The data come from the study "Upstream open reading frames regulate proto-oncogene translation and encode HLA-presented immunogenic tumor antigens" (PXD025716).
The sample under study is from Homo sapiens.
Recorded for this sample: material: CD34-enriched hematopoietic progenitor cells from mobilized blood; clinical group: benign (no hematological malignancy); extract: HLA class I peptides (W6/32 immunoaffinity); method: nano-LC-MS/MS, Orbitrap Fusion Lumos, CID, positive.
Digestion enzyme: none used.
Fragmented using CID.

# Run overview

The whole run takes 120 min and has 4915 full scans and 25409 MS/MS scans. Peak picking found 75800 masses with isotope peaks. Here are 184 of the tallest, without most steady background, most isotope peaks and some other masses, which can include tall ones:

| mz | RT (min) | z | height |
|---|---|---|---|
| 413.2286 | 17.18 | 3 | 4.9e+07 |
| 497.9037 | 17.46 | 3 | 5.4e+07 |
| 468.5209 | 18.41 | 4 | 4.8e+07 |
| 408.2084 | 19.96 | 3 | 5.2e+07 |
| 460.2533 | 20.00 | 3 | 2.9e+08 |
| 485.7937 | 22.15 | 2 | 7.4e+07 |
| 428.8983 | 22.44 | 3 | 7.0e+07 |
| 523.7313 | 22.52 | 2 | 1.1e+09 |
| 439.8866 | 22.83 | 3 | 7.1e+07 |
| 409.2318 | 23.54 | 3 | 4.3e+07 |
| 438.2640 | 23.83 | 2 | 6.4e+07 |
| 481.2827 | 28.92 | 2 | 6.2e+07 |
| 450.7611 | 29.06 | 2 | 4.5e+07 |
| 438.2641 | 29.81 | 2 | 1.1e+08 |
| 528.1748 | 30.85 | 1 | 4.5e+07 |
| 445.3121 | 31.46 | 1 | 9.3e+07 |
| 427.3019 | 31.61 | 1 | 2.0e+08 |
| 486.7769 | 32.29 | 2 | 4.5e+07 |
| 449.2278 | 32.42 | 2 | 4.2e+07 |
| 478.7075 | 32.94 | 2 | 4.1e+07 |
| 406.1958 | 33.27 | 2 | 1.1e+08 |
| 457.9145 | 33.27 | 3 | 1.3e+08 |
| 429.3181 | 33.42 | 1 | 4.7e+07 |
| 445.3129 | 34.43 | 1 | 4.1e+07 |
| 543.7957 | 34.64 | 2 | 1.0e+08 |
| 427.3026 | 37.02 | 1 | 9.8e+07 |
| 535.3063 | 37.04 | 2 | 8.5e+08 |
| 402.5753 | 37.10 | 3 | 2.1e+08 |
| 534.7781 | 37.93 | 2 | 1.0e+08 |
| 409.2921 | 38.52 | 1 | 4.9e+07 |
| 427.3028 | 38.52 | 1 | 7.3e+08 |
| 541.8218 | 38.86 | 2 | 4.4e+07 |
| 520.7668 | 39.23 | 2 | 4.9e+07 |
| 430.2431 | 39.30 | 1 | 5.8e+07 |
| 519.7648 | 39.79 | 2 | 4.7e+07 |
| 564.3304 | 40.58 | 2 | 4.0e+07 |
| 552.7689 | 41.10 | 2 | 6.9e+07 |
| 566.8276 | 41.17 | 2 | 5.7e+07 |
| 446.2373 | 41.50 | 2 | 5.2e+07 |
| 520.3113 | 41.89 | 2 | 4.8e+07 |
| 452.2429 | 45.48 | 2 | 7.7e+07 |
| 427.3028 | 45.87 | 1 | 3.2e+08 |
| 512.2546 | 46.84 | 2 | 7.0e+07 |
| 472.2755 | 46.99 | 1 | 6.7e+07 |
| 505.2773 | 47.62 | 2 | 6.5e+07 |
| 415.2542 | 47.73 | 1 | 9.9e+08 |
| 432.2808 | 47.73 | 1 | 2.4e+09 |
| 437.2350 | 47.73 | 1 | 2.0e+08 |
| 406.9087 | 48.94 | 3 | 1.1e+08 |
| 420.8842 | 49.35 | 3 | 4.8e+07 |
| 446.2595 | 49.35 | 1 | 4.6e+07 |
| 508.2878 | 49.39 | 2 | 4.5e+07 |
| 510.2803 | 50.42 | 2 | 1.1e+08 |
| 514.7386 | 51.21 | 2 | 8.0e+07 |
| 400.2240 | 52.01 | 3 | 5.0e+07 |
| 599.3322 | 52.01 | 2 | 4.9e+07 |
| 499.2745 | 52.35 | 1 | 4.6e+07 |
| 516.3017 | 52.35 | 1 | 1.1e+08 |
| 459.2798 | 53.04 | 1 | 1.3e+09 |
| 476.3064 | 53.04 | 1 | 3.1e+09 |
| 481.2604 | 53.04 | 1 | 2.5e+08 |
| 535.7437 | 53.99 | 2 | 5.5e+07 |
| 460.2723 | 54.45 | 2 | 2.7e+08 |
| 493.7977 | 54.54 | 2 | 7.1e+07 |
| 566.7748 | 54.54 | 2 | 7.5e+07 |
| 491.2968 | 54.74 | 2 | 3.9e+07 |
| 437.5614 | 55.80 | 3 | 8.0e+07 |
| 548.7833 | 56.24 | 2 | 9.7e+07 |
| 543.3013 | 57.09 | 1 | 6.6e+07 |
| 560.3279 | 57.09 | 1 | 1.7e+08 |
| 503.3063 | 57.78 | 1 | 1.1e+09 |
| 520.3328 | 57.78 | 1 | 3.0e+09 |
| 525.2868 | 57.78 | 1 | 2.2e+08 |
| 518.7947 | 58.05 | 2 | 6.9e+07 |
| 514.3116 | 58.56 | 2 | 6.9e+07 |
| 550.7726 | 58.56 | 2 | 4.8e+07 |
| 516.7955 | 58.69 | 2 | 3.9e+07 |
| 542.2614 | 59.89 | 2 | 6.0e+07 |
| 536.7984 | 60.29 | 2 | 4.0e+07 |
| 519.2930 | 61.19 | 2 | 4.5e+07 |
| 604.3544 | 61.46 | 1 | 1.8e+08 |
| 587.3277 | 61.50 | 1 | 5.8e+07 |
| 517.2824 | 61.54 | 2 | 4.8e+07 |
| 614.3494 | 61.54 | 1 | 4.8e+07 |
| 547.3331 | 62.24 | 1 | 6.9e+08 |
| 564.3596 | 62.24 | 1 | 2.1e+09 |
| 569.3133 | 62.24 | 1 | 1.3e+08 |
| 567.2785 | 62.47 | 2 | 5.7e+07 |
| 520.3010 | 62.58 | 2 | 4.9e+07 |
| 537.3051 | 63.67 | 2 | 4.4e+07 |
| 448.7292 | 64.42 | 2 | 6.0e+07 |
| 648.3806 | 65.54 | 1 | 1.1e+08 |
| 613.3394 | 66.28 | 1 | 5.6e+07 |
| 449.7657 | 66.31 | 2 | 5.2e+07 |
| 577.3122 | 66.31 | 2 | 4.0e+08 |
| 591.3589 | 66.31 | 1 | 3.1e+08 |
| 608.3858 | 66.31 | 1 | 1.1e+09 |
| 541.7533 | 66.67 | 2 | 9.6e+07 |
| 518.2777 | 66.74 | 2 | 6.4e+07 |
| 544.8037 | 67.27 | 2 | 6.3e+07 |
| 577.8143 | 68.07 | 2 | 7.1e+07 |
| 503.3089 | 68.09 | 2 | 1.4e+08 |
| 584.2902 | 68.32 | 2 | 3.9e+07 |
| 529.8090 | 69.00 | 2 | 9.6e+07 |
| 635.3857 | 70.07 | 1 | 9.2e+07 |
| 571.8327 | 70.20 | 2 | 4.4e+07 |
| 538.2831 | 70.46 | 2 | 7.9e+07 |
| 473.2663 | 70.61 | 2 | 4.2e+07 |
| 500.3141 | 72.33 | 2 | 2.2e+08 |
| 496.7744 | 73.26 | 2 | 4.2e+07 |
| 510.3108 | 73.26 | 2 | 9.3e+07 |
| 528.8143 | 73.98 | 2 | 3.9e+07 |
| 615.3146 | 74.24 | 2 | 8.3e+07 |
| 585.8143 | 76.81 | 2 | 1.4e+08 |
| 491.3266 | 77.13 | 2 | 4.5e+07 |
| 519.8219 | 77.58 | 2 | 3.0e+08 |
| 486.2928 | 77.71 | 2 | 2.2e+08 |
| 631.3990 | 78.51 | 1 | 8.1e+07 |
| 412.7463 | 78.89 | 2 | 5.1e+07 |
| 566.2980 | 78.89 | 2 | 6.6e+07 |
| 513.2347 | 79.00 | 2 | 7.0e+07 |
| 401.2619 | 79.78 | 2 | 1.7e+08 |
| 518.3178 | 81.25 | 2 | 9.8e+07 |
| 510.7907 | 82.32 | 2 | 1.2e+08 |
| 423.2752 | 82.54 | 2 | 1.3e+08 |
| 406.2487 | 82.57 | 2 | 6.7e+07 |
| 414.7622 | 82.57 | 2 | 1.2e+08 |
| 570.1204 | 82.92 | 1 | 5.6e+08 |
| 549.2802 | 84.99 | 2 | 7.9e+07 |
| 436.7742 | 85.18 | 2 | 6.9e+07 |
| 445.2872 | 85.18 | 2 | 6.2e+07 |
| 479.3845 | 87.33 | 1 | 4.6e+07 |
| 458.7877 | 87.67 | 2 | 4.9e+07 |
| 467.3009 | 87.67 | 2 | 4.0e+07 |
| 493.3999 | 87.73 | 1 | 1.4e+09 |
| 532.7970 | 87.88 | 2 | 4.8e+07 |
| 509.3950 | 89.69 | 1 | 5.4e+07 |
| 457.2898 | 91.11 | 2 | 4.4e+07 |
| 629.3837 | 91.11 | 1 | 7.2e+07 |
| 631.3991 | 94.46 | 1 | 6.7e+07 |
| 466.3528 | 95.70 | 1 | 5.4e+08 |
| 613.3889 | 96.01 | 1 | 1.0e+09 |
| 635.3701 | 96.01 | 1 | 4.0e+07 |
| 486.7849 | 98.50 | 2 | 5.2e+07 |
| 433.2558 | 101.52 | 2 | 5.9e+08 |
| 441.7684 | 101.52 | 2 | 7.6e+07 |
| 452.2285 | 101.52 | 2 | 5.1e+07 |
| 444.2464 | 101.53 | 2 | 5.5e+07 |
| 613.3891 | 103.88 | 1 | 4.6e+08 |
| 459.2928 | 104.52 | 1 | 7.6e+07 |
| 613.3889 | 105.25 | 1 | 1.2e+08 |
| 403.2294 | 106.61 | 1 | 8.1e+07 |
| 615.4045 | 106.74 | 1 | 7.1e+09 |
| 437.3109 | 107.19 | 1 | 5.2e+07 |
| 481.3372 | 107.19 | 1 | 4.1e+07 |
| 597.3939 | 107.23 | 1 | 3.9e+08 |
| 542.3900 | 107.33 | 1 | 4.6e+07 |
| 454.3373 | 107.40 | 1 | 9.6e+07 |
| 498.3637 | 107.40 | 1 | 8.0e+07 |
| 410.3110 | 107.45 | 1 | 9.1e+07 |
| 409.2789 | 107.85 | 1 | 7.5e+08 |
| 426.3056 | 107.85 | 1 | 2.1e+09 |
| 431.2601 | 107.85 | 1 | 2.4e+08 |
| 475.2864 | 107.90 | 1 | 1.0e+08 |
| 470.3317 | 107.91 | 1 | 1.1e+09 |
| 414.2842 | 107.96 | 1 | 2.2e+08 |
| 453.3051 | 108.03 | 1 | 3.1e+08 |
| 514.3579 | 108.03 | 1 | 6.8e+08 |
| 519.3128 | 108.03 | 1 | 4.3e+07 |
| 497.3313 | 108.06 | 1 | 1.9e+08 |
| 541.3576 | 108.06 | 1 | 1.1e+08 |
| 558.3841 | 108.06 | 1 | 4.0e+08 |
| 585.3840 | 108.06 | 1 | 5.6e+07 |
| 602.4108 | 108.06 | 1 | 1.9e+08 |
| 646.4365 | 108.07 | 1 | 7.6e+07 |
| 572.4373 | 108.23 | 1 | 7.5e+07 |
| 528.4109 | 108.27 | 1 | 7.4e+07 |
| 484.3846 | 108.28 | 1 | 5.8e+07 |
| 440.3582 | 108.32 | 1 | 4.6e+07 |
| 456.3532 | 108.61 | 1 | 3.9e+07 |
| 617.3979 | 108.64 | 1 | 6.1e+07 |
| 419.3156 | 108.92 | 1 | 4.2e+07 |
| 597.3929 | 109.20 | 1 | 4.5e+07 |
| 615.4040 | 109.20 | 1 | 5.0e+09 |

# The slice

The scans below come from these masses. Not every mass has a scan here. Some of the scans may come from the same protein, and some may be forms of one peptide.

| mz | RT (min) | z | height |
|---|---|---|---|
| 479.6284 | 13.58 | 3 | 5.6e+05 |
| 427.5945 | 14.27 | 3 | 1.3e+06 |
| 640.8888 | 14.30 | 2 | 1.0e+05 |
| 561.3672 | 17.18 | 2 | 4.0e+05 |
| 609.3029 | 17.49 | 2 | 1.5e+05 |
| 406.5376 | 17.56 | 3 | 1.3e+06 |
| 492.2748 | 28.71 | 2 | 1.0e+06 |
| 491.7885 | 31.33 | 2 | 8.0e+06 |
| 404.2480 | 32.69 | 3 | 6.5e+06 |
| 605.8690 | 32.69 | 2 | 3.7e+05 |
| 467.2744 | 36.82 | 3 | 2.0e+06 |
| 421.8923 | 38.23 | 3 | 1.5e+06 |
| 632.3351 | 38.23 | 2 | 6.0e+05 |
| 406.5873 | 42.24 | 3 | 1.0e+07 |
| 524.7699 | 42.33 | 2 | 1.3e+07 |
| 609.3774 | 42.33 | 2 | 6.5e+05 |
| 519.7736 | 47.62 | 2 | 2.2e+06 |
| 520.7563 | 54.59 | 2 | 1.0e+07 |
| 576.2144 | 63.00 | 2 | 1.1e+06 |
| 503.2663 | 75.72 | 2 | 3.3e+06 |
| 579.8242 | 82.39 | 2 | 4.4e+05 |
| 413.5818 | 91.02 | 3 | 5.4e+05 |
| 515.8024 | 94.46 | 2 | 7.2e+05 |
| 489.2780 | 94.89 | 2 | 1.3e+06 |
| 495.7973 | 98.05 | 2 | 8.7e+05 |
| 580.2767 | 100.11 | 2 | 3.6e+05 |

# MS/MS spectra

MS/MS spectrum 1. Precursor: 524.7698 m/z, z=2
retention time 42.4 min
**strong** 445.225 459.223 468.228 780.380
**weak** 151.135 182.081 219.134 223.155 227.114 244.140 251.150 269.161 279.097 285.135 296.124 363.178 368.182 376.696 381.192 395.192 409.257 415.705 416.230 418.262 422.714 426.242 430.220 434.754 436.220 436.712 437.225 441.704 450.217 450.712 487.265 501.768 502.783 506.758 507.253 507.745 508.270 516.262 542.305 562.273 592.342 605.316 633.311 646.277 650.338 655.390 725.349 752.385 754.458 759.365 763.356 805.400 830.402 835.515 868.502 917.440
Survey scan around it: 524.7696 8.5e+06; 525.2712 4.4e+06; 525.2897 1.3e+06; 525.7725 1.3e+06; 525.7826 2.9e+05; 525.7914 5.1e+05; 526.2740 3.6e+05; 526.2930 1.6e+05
Hits:
1. SRFGNAFHL [very high]
Source protein: Pre-mRNA-processing-splicing factor 8 (PRPF8, Q6P2Q9)
Marked peaks: 269.161 y(2) | 416.230 y(3) | 487.265 y(4) | 805.400 y(7) | 244.140 b(2) | 562.273 b(5) | 633.311 b(6) | 780.380 b(7) | 917.440 b(8) | 459.223 b(8)^2 | 251.150 y(2)-H2O | 227.114 b(2)-NH3 | 430.220 b(4)-H2O | 763.356 b(7)-NH3 | 450.217 b(8)-H2O^2 | 450.712 b(8)-NH3^2 | 605.316 a(6) | 752.385 a(7) | 516.262 parent-NH3^2 | 285.135 internal FH
Probably mixed in: GRTNLIVNY, charge 2, m/z 525.29; its peaks: 182.081 y(1) | 296.124 y(2) | 395.192 y(3) | 542.305 b(5) | 655.390 b(6) | 754.458 b(7) | 868.502 b(8)

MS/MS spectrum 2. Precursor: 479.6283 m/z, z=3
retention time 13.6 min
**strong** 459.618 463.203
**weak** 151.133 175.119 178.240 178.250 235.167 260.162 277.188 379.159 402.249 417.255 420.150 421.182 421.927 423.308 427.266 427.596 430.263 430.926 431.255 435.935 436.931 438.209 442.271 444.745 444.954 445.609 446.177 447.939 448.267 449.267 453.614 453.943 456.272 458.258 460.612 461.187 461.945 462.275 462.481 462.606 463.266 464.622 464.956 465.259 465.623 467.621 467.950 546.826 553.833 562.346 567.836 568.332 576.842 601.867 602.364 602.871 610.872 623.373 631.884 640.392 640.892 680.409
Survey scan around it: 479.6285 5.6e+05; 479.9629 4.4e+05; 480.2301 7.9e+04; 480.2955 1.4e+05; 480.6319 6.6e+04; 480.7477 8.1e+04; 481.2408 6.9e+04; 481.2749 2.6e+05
Hits:
1. KRYQVKFRRR [high]
Source protein: Large ribosomal subunit protein uL18 (RPL5, P46777)
Marked peaks: 175.119 y(1) | 576.842 y(8)^2 | 436.931 y(9)^3 | 448.267 b(3) | 402.249 b(6)^2 | 553.833 b(8)^2 | 631.884 b(9)^2 | 568.332 y(8)-NH3^2 | 623.373 b(9)-NH3^2

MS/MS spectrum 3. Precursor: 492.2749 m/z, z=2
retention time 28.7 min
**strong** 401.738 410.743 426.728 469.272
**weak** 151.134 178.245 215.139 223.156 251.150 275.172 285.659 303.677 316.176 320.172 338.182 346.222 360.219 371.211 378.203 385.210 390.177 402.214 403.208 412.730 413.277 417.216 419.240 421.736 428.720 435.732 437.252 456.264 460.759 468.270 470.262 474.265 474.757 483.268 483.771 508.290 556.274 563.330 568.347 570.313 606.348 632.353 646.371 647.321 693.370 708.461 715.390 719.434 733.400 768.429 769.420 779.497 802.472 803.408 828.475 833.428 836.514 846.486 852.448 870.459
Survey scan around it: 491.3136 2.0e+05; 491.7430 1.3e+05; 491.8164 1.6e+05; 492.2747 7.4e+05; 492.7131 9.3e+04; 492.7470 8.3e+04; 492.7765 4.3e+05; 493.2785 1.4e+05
Hits:
1. IHPQGIRY [high]
Source protein: Coagulation factor V (F5, P12259)
Marked peaks: 338.182 y(2) | 508.290 y(4) | 733.400 y(6) | 870.459 y(7) | 435.732 y(7)^2 | 251.150 b(2) | 646.371 b(6) | 802.472 b(7) | 401.738 b(7)^2 | 320.172 y(2)-H2O | 223.156 a(2) | 483.268 parent-H2O^2

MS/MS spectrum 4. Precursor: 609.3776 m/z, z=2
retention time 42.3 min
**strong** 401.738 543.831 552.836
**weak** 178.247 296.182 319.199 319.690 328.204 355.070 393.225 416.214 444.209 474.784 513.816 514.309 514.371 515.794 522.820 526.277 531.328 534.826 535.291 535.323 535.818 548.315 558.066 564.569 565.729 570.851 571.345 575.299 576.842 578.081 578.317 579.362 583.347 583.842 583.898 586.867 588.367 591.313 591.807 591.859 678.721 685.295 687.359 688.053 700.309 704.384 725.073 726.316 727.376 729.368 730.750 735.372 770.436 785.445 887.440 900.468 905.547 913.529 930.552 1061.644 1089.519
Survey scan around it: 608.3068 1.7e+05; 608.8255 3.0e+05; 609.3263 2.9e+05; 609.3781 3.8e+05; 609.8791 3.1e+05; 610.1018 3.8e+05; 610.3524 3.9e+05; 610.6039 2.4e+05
Hits:
1. RRVYEILRL [very high]
Source protein: Histone acetyltransferase type B catalytic subunit (HAT1, O14929)
Marked peaks: 514.371 y(4) | 905.547 y(7) | 1061.644 y(8) | 531.328 y(8)^2 | 704.384 b(5) | 930.552 b(7) | 543.831 b(8)^2 | 296.182 b(2)-NH3 | 687.359 b(5)-NH3 | 913.529 b(7)-NH3 | 534.826 b(8)-H2O^2

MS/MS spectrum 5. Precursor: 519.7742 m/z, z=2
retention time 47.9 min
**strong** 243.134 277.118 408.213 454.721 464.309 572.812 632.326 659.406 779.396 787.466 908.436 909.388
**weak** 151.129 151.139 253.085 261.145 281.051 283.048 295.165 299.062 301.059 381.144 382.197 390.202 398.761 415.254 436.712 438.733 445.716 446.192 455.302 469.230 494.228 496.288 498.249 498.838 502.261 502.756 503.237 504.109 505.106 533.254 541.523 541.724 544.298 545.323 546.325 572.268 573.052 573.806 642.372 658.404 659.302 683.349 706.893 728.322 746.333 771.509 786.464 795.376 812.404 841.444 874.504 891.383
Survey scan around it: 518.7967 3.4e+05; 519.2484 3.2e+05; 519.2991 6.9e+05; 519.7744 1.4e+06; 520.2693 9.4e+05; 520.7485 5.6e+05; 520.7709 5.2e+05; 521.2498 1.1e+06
Hits:
1. ARFGLIQSM[Oxidation] [moderate]
2. LFQRLQSM[Oxidation] [very low]
More than one sequence is compatible with the scan.
Source protein: IST1 homolog (IST1, P53990), if the peptide is right
Marked peaks for the first candidate: 253.085 y(2) | 381.144 y(3) | 494.228 y(4) | 545.323 b(5) | 658.404 b(6) | 786.464 b(7)

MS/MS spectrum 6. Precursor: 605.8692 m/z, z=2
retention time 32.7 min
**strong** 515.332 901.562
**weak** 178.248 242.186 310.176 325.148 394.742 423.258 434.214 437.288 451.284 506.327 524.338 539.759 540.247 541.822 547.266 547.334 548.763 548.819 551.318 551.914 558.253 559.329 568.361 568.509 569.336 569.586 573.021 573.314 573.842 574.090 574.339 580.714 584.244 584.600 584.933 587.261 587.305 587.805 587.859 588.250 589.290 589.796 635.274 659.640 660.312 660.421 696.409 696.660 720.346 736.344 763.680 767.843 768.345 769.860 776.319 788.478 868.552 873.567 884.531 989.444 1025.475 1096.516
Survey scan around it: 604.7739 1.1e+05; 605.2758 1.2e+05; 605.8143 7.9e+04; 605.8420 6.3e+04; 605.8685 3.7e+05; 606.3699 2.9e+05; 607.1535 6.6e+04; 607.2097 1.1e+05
Hits:
1. KRVYLGALKY [very high]
Source protein: Pre-mRNA-processing-splicing factor 8 (PRPF8, Q6P2Q9)
Marked peaks: 310.176 y(2) | 423.258 y(3) | 551.318 y(5) | 541.822 y(9)^2 | 547.334 b(4) | 660.421 b(5) | 788.478 b(7) | 394.742 b(7)^2 | 901.562 b(8) | 451.284 b(8)^2 | 515.332 b(9)^2 | 884.531 b(8)-NH3 | 506.327 b(9)-H2O^2 | 873.567 a(8) | 242.186 internal LK

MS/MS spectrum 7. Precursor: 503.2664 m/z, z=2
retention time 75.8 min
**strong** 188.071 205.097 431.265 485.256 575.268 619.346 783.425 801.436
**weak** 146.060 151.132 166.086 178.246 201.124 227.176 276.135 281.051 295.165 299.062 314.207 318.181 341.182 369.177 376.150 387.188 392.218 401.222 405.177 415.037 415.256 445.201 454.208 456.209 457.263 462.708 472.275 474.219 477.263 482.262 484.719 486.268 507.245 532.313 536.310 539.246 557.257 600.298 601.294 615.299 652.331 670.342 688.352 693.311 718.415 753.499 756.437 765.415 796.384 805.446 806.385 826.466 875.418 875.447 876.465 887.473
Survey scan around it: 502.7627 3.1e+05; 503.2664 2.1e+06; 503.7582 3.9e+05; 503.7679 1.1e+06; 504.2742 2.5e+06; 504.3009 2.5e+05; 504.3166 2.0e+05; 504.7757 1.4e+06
Hits:
1. AESVSTLIW [very high]
Source protein: IST1 homolog (IST1, P53990)
Marked peaks: 205.097 y(1) | 318.181 y(2) | 431.265 y(3) | 532.313 y(4) | 619.346 y(5) | 718.415 y(6) | 805.446 y(7) | 387.188 b(4) | 474.219 b(5) | 575.268 b(6) | 688.352 b(7) | 801.436 b(8) | 369.177 b(4)-H2O | 456.209 b(5)-H2O | 557.257 b(6)-H2O | 670.342 b(7)-H2O | 783.425 b(8)-H2O | 227.176 internal LI | 415.256 internal STLI

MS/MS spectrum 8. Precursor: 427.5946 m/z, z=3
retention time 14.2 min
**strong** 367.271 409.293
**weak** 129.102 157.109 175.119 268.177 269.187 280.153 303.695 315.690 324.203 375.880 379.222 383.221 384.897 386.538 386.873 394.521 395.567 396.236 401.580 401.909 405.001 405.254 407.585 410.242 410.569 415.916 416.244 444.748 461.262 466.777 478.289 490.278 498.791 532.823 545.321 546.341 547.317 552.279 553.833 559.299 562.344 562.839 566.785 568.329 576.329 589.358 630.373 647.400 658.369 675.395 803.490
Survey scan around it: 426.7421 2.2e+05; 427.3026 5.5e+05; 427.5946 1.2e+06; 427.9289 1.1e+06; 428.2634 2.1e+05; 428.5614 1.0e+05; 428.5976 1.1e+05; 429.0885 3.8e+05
Relative to scan 2, this peptide measures about 156.10 Da lighter. Shared peaks include that scan's b(8)^2 and y(1). Shifted by that mass, divided by the ion's charge: that scan's y(8)^2 to 498.791 (y(7)^2 here), y(9)^3 to 384.897 (y(8)^3 here).
Hits:
1. KRYQVKFRR [very high]
Source protein: Large ribosomal subunit protein uL18 (RPL5, P46777)
Marked peaks: 175.119 y(1) | 478.289 y(3) | 303.695 y(4)^2 | 498.791 y(7)^2 | 384.897 y(8)^3 | 576.329 b(4) | 675.395 b(5) | 803.490 b(6) | 553.833 b(8)^2 | 157.109 y(1)-H2O | 461.262 y(3)-NH3 | 589.358 y(4)-NH3 | 490.278 y(7)-NH3^2 | 568.329 y(8)-NH3^2 | 268.177 b(2)-NH3 | 559.299 b(4)-NH3 | 280.153 b(4)-NH3^2 | 658.369 b(5)-NH3 | 466.777 b(7)-H2O^2 | 545.321 b(8)-NH3^2 | 647.400 a(5)

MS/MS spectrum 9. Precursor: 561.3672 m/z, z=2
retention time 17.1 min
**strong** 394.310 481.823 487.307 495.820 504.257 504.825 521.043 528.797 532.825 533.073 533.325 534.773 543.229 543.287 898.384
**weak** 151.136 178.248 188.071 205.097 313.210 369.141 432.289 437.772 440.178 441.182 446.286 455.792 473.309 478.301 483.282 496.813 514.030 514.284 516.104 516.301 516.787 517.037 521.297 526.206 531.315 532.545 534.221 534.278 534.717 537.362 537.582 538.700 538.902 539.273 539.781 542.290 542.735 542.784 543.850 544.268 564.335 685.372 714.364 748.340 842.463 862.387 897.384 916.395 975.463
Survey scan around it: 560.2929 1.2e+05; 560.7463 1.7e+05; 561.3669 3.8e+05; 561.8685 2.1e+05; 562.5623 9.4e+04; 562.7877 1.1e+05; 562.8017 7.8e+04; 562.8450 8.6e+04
Hits:
1. RRLKHSLVL [high]
Source protein: Coagulation factor V (F5, P12259)
Marked peaks: 313.210 b(2) | 446.286 b(7)^2 | 495.820 b(8)^2 | 537.362 b(4)-NH3 | 437.772 b(7)-NH3^2 | 487.307 b(8)-NH3^2

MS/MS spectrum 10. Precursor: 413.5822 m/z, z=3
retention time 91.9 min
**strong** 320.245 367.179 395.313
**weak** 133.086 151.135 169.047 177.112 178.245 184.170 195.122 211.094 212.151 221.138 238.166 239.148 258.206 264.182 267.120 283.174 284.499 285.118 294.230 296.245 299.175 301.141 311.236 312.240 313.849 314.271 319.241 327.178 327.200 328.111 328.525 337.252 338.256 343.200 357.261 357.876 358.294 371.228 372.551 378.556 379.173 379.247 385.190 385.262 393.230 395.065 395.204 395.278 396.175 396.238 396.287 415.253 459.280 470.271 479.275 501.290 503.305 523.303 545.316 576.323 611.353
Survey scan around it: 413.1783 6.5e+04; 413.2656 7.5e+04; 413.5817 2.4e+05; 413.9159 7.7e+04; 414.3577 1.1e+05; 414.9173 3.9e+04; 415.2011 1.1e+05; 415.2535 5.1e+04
Hits: unidentified

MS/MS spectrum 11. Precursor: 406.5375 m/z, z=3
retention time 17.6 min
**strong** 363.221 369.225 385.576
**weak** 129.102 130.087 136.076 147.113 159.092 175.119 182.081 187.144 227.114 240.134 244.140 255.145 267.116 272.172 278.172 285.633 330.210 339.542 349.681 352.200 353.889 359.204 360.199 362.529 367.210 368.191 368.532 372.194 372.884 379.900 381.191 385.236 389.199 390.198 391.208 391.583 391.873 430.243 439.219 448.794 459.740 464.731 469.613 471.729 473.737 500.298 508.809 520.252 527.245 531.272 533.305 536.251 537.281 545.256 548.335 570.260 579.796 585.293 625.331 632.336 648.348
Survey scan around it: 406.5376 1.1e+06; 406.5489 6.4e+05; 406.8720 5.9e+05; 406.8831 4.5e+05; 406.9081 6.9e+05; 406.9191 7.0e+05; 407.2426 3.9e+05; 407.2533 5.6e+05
Hits:
1. SRFEKMYEK [very high]
Source protein: Pre-mRNA-processing-splicing factor 8 (PRPF8, Q6P2Q9)
Marked peaks: 147.113 y(1) | 439.219 y(3) | 570.260 y(4) | 285.633 y(4)^2 | 349.681 y(5)^2 | 244.140 b(2) | 391.208 b(3) | 520.252 b(4) | 648.348 b(5) | 390.198 b(6)^2 | 471.729 b(7)^2 | 536.251 b(8)^2 | 129.102 y(1)-H2O | 130.087 y(1)-NH3 | 227.114 b(2)-NH3 | 381.191 b(6)-H2O^2 | 527.245 b(8)-H2O^2 | 136.076 immonium Y

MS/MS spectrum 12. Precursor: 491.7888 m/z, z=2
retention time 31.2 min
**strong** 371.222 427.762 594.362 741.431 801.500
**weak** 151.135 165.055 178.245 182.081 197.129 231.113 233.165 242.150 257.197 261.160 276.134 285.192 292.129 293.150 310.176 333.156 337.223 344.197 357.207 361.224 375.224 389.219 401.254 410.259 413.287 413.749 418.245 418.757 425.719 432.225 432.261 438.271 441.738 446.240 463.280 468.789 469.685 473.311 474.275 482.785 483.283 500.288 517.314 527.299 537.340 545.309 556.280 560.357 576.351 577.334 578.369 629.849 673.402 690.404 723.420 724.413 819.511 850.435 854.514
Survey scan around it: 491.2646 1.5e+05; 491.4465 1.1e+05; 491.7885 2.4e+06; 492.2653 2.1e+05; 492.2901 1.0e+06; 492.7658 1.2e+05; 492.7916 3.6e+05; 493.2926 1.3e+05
Hits:
1. GAIFGVKKY [very high]
Source protein: Sulfide:quinone oxidoreductase, mitochondrial (SQOR, Q9Y6N5)
Marked peaks: 182.081 y(1) | 310.176 y(2) | 438.271 y(3) | 537.340 y(4) | 594.362 y(5) | 741.431 y(6) | 371.222 y(6)^2 | 854.514 y(7) | 427.762 y(7)^2 | 463.280 y(8)^2 | 242.150 b(3) | 389.219 b(4) | 446.240 b(5) | 545.309 b(6) | 673.402 b(7) | 801.500 b(8) | 401.254 b(8)^2 | 293.150 y(2)-NH3 | 577.334 y(5)-NH3 | 527.299 b(6)-H2O | 361.224 a(4) | 418.245 a(5) | 517.314 a(6) | 482.785 parent-H2O^2 | 233.165 internal IF-CO | 257.197 internal KK | 261.160 internal IF | 285.192 internal GVK | 413.287 internal GVKK | 432.261 internal FGVK

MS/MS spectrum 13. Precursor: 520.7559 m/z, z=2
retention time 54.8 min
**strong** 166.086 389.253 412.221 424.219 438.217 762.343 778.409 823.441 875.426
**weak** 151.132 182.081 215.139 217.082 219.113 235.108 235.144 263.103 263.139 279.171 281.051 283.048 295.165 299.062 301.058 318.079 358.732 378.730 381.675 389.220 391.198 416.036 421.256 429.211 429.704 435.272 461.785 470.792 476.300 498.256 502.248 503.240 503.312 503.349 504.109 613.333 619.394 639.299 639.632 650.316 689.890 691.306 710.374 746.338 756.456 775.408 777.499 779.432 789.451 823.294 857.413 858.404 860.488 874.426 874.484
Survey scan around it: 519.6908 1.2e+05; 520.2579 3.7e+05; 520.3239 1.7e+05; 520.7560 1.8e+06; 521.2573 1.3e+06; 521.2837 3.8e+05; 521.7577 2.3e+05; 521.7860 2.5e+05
Hits:
1. DFKEGNAIF [very high]
Source protein: Sulfide:quinone oxidoreductase, mitochondrial (SQOR, Q9Y6N5)
Marked peaks: 166.086 y(1) | 279.171 y(2) | 650.316 y(6) | 778.409 y(7) | 263.103 b(2) | 391.198 b(3) | 691.306 b(6) | 762.343 b(7) | 381.675 b(7)^2 | 875.426 b(8) | 438.217 b(8)^2 | 857.413 b(8)-H2O | 858.404 b(8)-NH3 | 429.211 b(8)-H2O^2 | 429.704 b(8)-NH3^2 | 235.108 a(2)

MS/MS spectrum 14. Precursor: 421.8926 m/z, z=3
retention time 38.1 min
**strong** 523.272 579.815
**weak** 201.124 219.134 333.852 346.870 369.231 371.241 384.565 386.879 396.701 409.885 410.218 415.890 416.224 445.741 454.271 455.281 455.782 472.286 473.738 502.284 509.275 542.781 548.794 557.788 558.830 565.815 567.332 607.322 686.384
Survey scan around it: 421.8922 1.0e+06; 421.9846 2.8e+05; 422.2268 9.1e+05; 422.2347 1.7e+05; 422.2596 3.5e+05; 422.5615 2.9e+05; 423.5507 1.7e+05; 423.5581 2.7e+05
Hits:
1. SRMNFRPGVLS [high]
Source protein: Inter-alpha-trypsin inhibitor heavy chain H4 (ITIH4, Q14624)
Marked peaks: 219.134 y(2) | 396.701 b(6)^2 | 473.738 b(8)^2 | 523.272 b(9)^2 | 579.815 b(10)^2 | 201.124 y(2)-H2O | 454.271 y(5)-H2O | 415.890 parent-H2O^3

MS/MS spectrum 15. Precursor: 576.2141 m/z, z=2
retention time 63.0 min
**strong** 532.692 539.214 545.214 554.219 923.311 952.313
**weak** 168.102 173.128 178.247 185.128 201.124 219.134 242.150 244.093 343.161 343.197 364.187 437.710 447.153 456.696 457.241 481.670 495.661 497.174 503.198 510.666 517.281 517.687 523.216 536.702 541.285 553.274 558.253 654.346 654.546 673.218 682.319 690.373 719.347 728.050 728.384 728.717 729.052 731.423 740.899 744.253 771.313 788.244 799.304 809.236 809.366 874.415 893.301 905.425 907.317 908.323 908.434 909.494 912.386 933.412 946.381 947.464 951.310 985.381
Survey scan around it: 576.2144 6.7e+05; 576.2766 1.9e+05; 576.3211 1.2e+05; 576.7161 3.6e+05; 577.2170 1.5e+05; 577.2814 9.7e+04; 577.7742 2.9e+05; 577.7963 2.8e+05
Hits: no peptide assigned

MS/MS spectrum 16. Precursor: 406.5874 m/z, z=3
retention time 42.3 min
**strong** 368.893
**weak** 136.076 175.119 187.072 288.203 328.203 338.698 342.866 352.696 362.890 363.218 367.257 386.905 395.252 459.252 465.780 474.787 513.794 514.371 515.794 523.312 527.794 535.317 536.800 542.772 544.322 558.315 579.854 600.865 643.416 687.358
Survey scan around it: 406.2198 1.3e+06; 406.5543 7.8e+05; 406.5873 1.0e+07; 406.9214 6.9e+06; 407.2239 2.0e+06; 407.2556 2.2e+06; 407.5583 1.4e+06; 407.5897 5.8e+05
Hits:
1. RRVYEILRL [high]
Source protein: Histone acetyltransferase type B catalytic subunit (HAT1, O14929)
Marked peaks: 288.203 y(2) | 514.371 y(4) | 643.416 y(5) | 352.696 b(5)^2 | 465.780 b(7)^2 | 395.252 b(3)-NH3 | 558.315 b(4)-NH3 | 687.358 b(5)-NH3 | 535.317 b(8)-NH3^2 | 136.076 immonium Y

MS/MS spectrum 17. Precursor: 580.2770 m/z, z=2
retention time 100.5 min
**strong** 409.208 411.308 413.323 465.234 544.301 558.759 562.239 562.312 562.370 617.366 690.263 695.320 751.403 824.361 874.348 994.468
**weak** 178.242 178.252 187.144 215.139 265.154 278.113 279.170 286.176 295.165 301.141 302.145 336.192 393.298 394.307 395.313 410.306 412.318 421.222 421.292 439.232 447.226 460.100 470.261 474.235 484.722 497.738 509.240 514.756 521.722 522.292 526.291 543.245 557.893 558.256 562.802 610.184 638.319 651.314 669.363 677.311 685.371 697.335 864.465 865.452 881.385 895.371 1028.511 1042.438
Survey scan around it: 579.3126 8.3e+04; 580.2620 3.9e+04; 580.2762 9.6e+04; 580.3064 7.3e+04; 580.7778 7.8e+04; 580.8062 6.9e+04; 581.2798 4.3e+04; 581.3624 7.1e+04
Hits:
1. YFPTWEGLF [very high]
Source protein: Pre-mRNA-processing-splicing factor 8 (PRPF8, Q6P2Q9)
Marked peaks: 279.170 y(2) | 336.192 y(3) | 465.234 y(4) | 651.314 y(5) | 509.240 b(4) | 695.320 b(5) | 824.361 b(6) | 881.385 b(7) | 994.468 b(8) | 447.226 y(4)-H2O | 677.311 b(5)-H2O

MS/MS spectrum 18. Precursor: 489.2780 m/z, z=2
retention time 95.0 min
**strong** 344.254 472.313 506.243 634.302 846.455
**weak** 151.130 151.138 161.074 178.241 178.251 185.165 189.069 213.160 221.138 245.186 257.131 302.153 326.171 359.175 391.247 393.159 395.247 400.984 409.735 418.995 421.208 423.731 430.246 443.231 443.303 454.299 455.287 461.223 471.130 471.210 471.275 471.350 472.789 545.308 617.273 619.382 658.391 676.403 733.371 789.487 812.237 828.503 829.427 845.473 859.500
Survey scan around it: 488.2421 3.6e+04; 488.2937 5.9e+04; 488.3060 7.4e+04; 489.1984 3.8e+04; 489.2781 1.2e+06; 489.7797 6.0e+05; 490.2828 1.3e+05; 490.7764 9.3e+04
Hits:
1. GMIGFQVLL [very high]
Source protein: Blood group Rh(D) polypeptide (RHD, Q02161) (or a close relative)
Marked peaks: 245.186 y(2) | 344.254 y(3) | 472.313 y(4) | 619.382 y(5) | 676.403 y(6) | 789.487 y(7) | 189.069 b(2) | 302.153 b(3) | 359.175 b(4) | 506.243 b(5) | 634.302 b(6) | 733.371 b(7) | 846.455 b(8) | 455.287 y(4)-NH3 | 617.273 b(6)-NH3 | 829.427 b(8)-NH3 | 161.074 a(2) | 185.165 internal VL-CO | 213.160 internal VL

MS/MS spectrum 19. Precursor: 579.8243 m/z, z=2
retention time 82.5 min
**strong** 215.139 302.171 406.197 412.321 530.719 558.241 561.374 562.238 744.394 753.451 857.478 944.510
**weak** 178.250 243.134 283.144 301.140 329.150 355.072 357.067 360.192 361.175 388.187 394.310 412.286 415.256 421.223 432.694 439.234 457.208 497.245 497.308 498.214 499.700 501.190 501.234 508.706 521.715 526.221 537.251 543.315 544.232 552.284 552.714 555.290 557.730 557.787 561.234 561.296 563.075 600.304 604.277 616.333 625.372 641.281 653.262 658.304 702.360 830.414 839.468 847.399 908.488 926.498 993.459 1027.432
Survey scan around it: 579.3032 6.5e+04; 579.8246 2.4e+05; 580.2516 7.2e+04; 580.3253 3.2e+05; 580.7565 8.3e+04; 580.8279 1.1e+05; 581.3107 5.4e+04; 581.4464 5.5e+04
Hits:
1. ELYPLQISPV [very high]
Source protein: Interferon regulatory factor 2 (IRF2, P14316)
Marked peaks: 215.139 y(2) | 302.171 y(3) | 415.256 y(4) | 543.315 y(5) | 753.451 y(7) | 243.134 b(2) | 406.197 b(3) | 616.333 b(5) | 744.394 b(6) | 857.478 b(7) | 944.510 b(8) | 388.187 b(3)-H2O | 839.468 b(7)-H2O | 926.498 b(8)-H2O
Probably mixed in: SELDNVTFSF, charge 2, m/z 579.77; its peaks: 501.234 y(4) | 600.304 y(5) | 658.304 b(6) | 993.459 b(9)

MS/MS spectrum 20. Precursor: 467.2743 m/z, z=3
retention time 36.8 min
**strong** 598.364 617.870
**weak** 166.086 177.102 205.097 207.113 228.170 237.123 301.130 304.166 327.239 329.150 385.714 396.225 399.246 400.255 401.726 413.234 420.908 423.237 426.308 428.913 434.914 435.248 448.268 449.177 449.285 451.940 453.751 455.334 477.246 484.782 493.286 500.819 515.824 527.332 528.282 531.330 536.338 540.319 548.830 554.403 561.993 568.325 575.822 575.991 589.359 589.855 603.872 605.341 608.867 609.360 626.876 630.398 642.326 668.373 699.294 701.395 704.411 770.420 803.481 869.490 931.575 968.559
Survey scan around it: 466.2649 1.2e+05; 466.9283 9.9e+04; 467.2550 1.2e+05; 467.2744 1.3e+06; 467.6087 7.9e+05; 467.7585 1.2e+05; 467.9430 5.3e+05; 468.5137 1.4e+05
Hits:
1. GFVKVVKNKAYF [very high]
Source protein: Large ribosomal subunit protein uL18 (RPL5, P46777)
Marked peaks: 166.086 y(1) | 329.150 y(2) | 528.282 y(4) | 642.326 y(5) | 770.420 y(6) | 385.714 y(6)^2 | 869.490 y(7) | 435.248 y(7)^2 | 968.559 y(8) | 484.782 y(8)^2 | 548.830 y(9)^2 | 598.364 y(10)^2 | 399.246 y(10)^3 | 448.268 y(11)^3 | 205.097 b(2) | 304.166 b(3) | 531.330 b(5) | 630.398 b(6) | 500.819 b(9)^2 | 536.338 b(10)^2 | 617.870 b(11)^2 | 540.319 y(9)-NH3^2 | 589.855 y(10)-NH3^2 | 527.332 b(10)-H2O^2 | 608.867 b(11)-H2O^2 | 609.360 b(11)-NH3^2 | 177.102 a(2) | 228.170 internal VK | 327.239 internal VKV | 426.308 internal VKVV | 455.334 internal KVVK | 477.246 internal NKAY

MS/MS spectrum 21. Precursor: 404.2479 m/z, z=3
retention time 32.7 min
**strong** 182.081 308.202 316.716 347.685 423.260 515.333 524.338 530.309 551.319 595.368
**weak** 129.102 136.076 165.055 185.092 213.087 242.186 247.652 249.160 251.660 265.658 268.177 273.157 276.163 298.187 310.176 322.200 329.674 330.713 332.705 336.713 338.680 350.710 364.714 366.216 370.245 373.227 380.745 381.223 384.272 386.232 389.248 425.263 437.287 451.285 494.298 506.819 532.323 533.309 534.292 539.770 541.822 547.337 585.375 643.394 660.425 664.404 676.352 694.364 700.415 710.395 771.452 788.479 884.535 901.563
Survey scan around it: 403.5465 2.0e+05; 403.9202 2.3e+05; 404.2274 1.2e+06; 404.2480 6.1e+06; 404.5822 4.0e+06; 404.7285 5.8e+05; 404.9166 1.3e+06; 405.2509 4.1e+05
The same neutral mass as scan 6, in a different charge state and at about the same time. Recurring here: scan 6's b(7), b(8), b(8)^2, b(9)^2, y(2), y(3), y(5) and y(9)^2.
Hits:
1. KRVYLGALKY [very high]
Source protein: Pre-mRNA-processing-splicing factor 8 (PRPF8, Q6P2Q9)
Marked peaks: 182.081 y(1) | 310.176 y(2) | 423.260 y(3) | 494.298 y(4) | 247.652 y(4)^2 | 551.319 y(5) | 276.163 y(5)^2 | 664.404 y(6) | 332.705 y(6)^2 | 541.822 y(9)^2 | 384.272 b(3) | 547.337 b(4) | 660.425 b(5) | 330.713 b(5)^2 | 788.479 b(7) | 901.563 b(8) | 451.285 b(8)^2 | 515.333 b(9)^2 | 534.292 y(5)-NH3 | 533.309 y(9)-NH3^2 | 268.177 b(2)-NH3 | 530.309 b(4)-NH3 | 265.658 b(4)-NH3^2 | 643.394 b(5)-NH3 | 322.200 b(5)-NH3^2 | 700.415 b(6)-NH3 | 350.710 b(6)-NH3^2 | 771.452 b(7)-NH3 | 386.232 b(7)-NH3^2 | 884.535 b(8)-NH3 | 506.819 b(9)-NH3^2 | 242.186 internal LK | 370.245 internal GALK | 532.323 internal RVYL | 136.076 immonium Y

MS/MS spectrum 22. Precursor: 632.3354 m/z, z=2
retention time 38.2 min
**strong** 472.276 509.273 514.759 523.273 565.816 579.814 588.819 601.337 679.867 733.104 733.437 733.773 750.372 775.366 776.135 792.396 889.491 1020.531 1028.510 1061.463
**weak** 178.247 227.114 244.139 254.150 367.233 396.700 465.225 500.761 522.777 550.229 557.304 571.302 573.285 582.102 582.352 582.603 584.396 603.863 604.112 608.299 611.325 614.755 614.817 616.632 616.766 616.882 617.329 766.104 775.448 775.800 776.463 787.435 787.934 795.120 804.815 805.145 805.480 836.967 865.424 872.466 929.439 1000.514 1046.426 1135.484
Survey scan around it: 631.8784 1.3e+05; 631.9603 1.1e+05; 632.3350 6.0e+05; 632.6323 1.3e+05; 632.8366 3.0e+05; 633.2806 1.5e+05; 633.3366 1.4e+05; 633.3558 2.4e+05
The same neutral mass as scan 14, in a different charge state and at about the same time. The peaks in common include scan 14's b(6)^2, b(9)^2 and b(10)^2.
Hits:
1. SRMNFRPGVLS [very high]
Source protein: Inter-alpha-trypsin inhibitor heavy chain H4 (ITIH4, Q14624)
Marked peaks: 472.276 y(5) | 775.448 y(7) | 889.491 y(8) | 1020.531 y(9) | 588.819 y(10)^2 | 244.139 b(2) | 792.396 b(6) | 396.700 b(6)^2 | 523.273 b(9)^2 | 579.814 b(10)^2 | 872.466 y(8)-NH3 | 227.114 b(2)-NH3 | 775.366 b(6)-NH3 | 929.439 b(8)-NH3 | 465.225 b(8)-NH3^2 | 1028.510 b(9)-NH3 | 514.759 b(9)-NH3^2 | 571.302 b(10)-NH3^2 | 254.150 internal PGV | 367.233 internal PGVL

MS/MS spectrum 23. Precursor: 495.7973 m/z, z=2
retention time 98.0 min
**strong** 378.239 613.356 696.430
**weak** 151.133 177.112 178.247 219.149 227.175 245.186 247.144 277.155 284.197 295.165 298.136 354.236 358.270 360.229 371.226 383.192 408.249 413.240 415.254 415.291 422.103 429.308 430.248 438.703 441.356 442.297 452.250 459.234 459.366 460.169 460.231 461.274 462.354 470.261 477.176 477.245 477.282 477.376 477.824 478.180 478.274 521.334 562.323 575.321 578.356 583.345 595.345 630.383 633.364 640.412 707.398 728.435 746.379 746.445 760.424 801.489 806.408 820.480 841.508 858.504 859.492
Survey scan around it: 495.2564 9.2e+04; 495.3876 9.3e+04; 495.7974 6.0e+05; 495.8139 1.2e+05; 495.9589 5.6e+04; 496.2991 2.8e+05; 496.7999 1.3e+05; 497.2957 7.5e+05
Hits:
1. GLLGEIIYI [high]
2. ILGADIIYL [very low]
More than one sequence is compatible with the scan.
Source protein: Blood group Rh(D) polypeptide (RHD, Q02161)
Marked peaks for the first candidate: 295.165 y(2) | 408.249 y(3) | 521.334 y(4) | 707.398 y(6) | 820.480 y(7) | 284.197 b(3) | 470.261 b(5) | 583.345 b(6) | 696.430 b(7) | 859.492 b(8) | 277.155 y(2)-H2O | 452.250 b(5)-H2O | 413.240 internal LLGE
Probably mixed in: FLTTVAILL, charge 2, m/z 495.82; its peaks: 245.186 y(2) | 358.270 y(3) | 429.308 y(4) | 562.323 b(5) | 633.364 b(6) | 746.445 b(7)

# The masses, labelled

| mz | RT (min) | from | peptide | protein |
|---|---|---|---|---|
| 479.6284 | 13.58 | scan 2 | KRYQVKFRRR | RPL5 |
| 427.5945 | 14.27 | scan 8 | KRYQVKFRR | RPL5 |
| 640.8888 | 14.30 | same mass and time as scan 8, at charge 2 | KRYQVKFRR | RPL5 |
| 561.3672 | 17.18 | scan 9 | RRLKHSLVL | F5 |
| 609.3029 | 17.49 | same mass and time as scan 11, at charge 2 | SRFEKMYEK | PRPF8 |
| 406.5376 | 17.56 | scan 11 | SRFEKMYEK | PRPF8 |
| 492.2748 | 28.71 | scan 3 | IHPQGIRY | F5 |
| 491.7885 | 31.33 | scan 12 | GAIFGVKKY | SQOR |
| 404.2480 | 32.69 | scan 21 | KRVYLGALKY | PRPF8 |
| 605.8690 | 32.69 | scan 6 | KRVYLGALKY | PRPF8 |
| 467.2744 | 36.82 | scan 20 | GFVKVVKNKAYF | RPL5 |
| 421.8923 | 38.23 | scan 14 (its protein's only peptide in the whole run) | SRMNFRPGVLS | ITIH4 (rests on one peptide) |
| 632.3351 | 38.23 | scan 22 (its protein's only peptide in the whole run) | SRMNFRPGVLS | ITIH4 (rests on one peptide) |
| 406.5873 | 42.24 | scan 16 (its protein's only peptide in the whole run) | RRVYEILRL | HAT1 (rests on one peptide) |
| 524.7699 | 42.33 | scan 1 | SRFGNAFHL | PRPF8 |
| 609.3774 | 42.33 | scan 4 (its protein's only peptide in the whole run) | RRVYEILRL | HAT1 (rests on one peptide) |
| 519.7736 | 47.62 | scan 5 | ARFGLIQSM[Oxidation] (uncertain) | IST1, if the peptide is right |
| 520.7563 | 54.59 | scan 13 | DFKEGNAIF | SQOR |
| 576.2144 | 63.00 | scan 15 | unassigned | - |
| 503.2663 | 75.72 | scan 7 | AESVSTLIW | IST1 |
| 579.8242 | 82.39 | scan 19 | ELYPLQISPV | IRF2 |
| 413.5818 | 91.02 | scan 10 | unassigned | - |
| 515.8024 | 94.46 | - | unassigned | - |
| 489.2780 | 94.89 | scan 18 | GMIGFQVLL | RHD (or a close relative) |
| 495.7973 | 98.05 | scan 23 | GLLGEIIYI | RHD |
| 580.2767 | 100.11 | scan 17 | YFPTWEGLF | PRPF8 |

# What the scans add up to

- Scans 1, 6, 11, 17 and 21: 4 peptides of Pre-mRNA-processing-splicing factor 8 (PRPF8, Q6P2Q9). These scans cover residues 85-94, 538-546, 979-987 and 1494-1502 of its 2335 residues.
- Scans 2, 8 and 20: 3 peptides of Large ribosomal subunit protein uL18 (RPL5, P46777). These scans cover residues 2-23 of its 297 residues.
- Scans 3 and 9: 2 peptides of Coagulation factor V (F5, P12259). These scans cover residues 112-119 and 1062-1070 of its 2224 residues.
- Scans 12 and 13: 2 peptides of Sulfide:quinone oxidoreductase, mitochondrial (SQOR, Q9Y6N5). These scans cover residues 184-192 and 234-242 of its 450 residues.
- Scans 18 and 23: 2 peptides of Blood group Rh(D) polypeptide (RHD, Q02161). These scans cover residues 336-344 and 357-365 of its 417 residues. 1 of the peptides could also come from a close relative.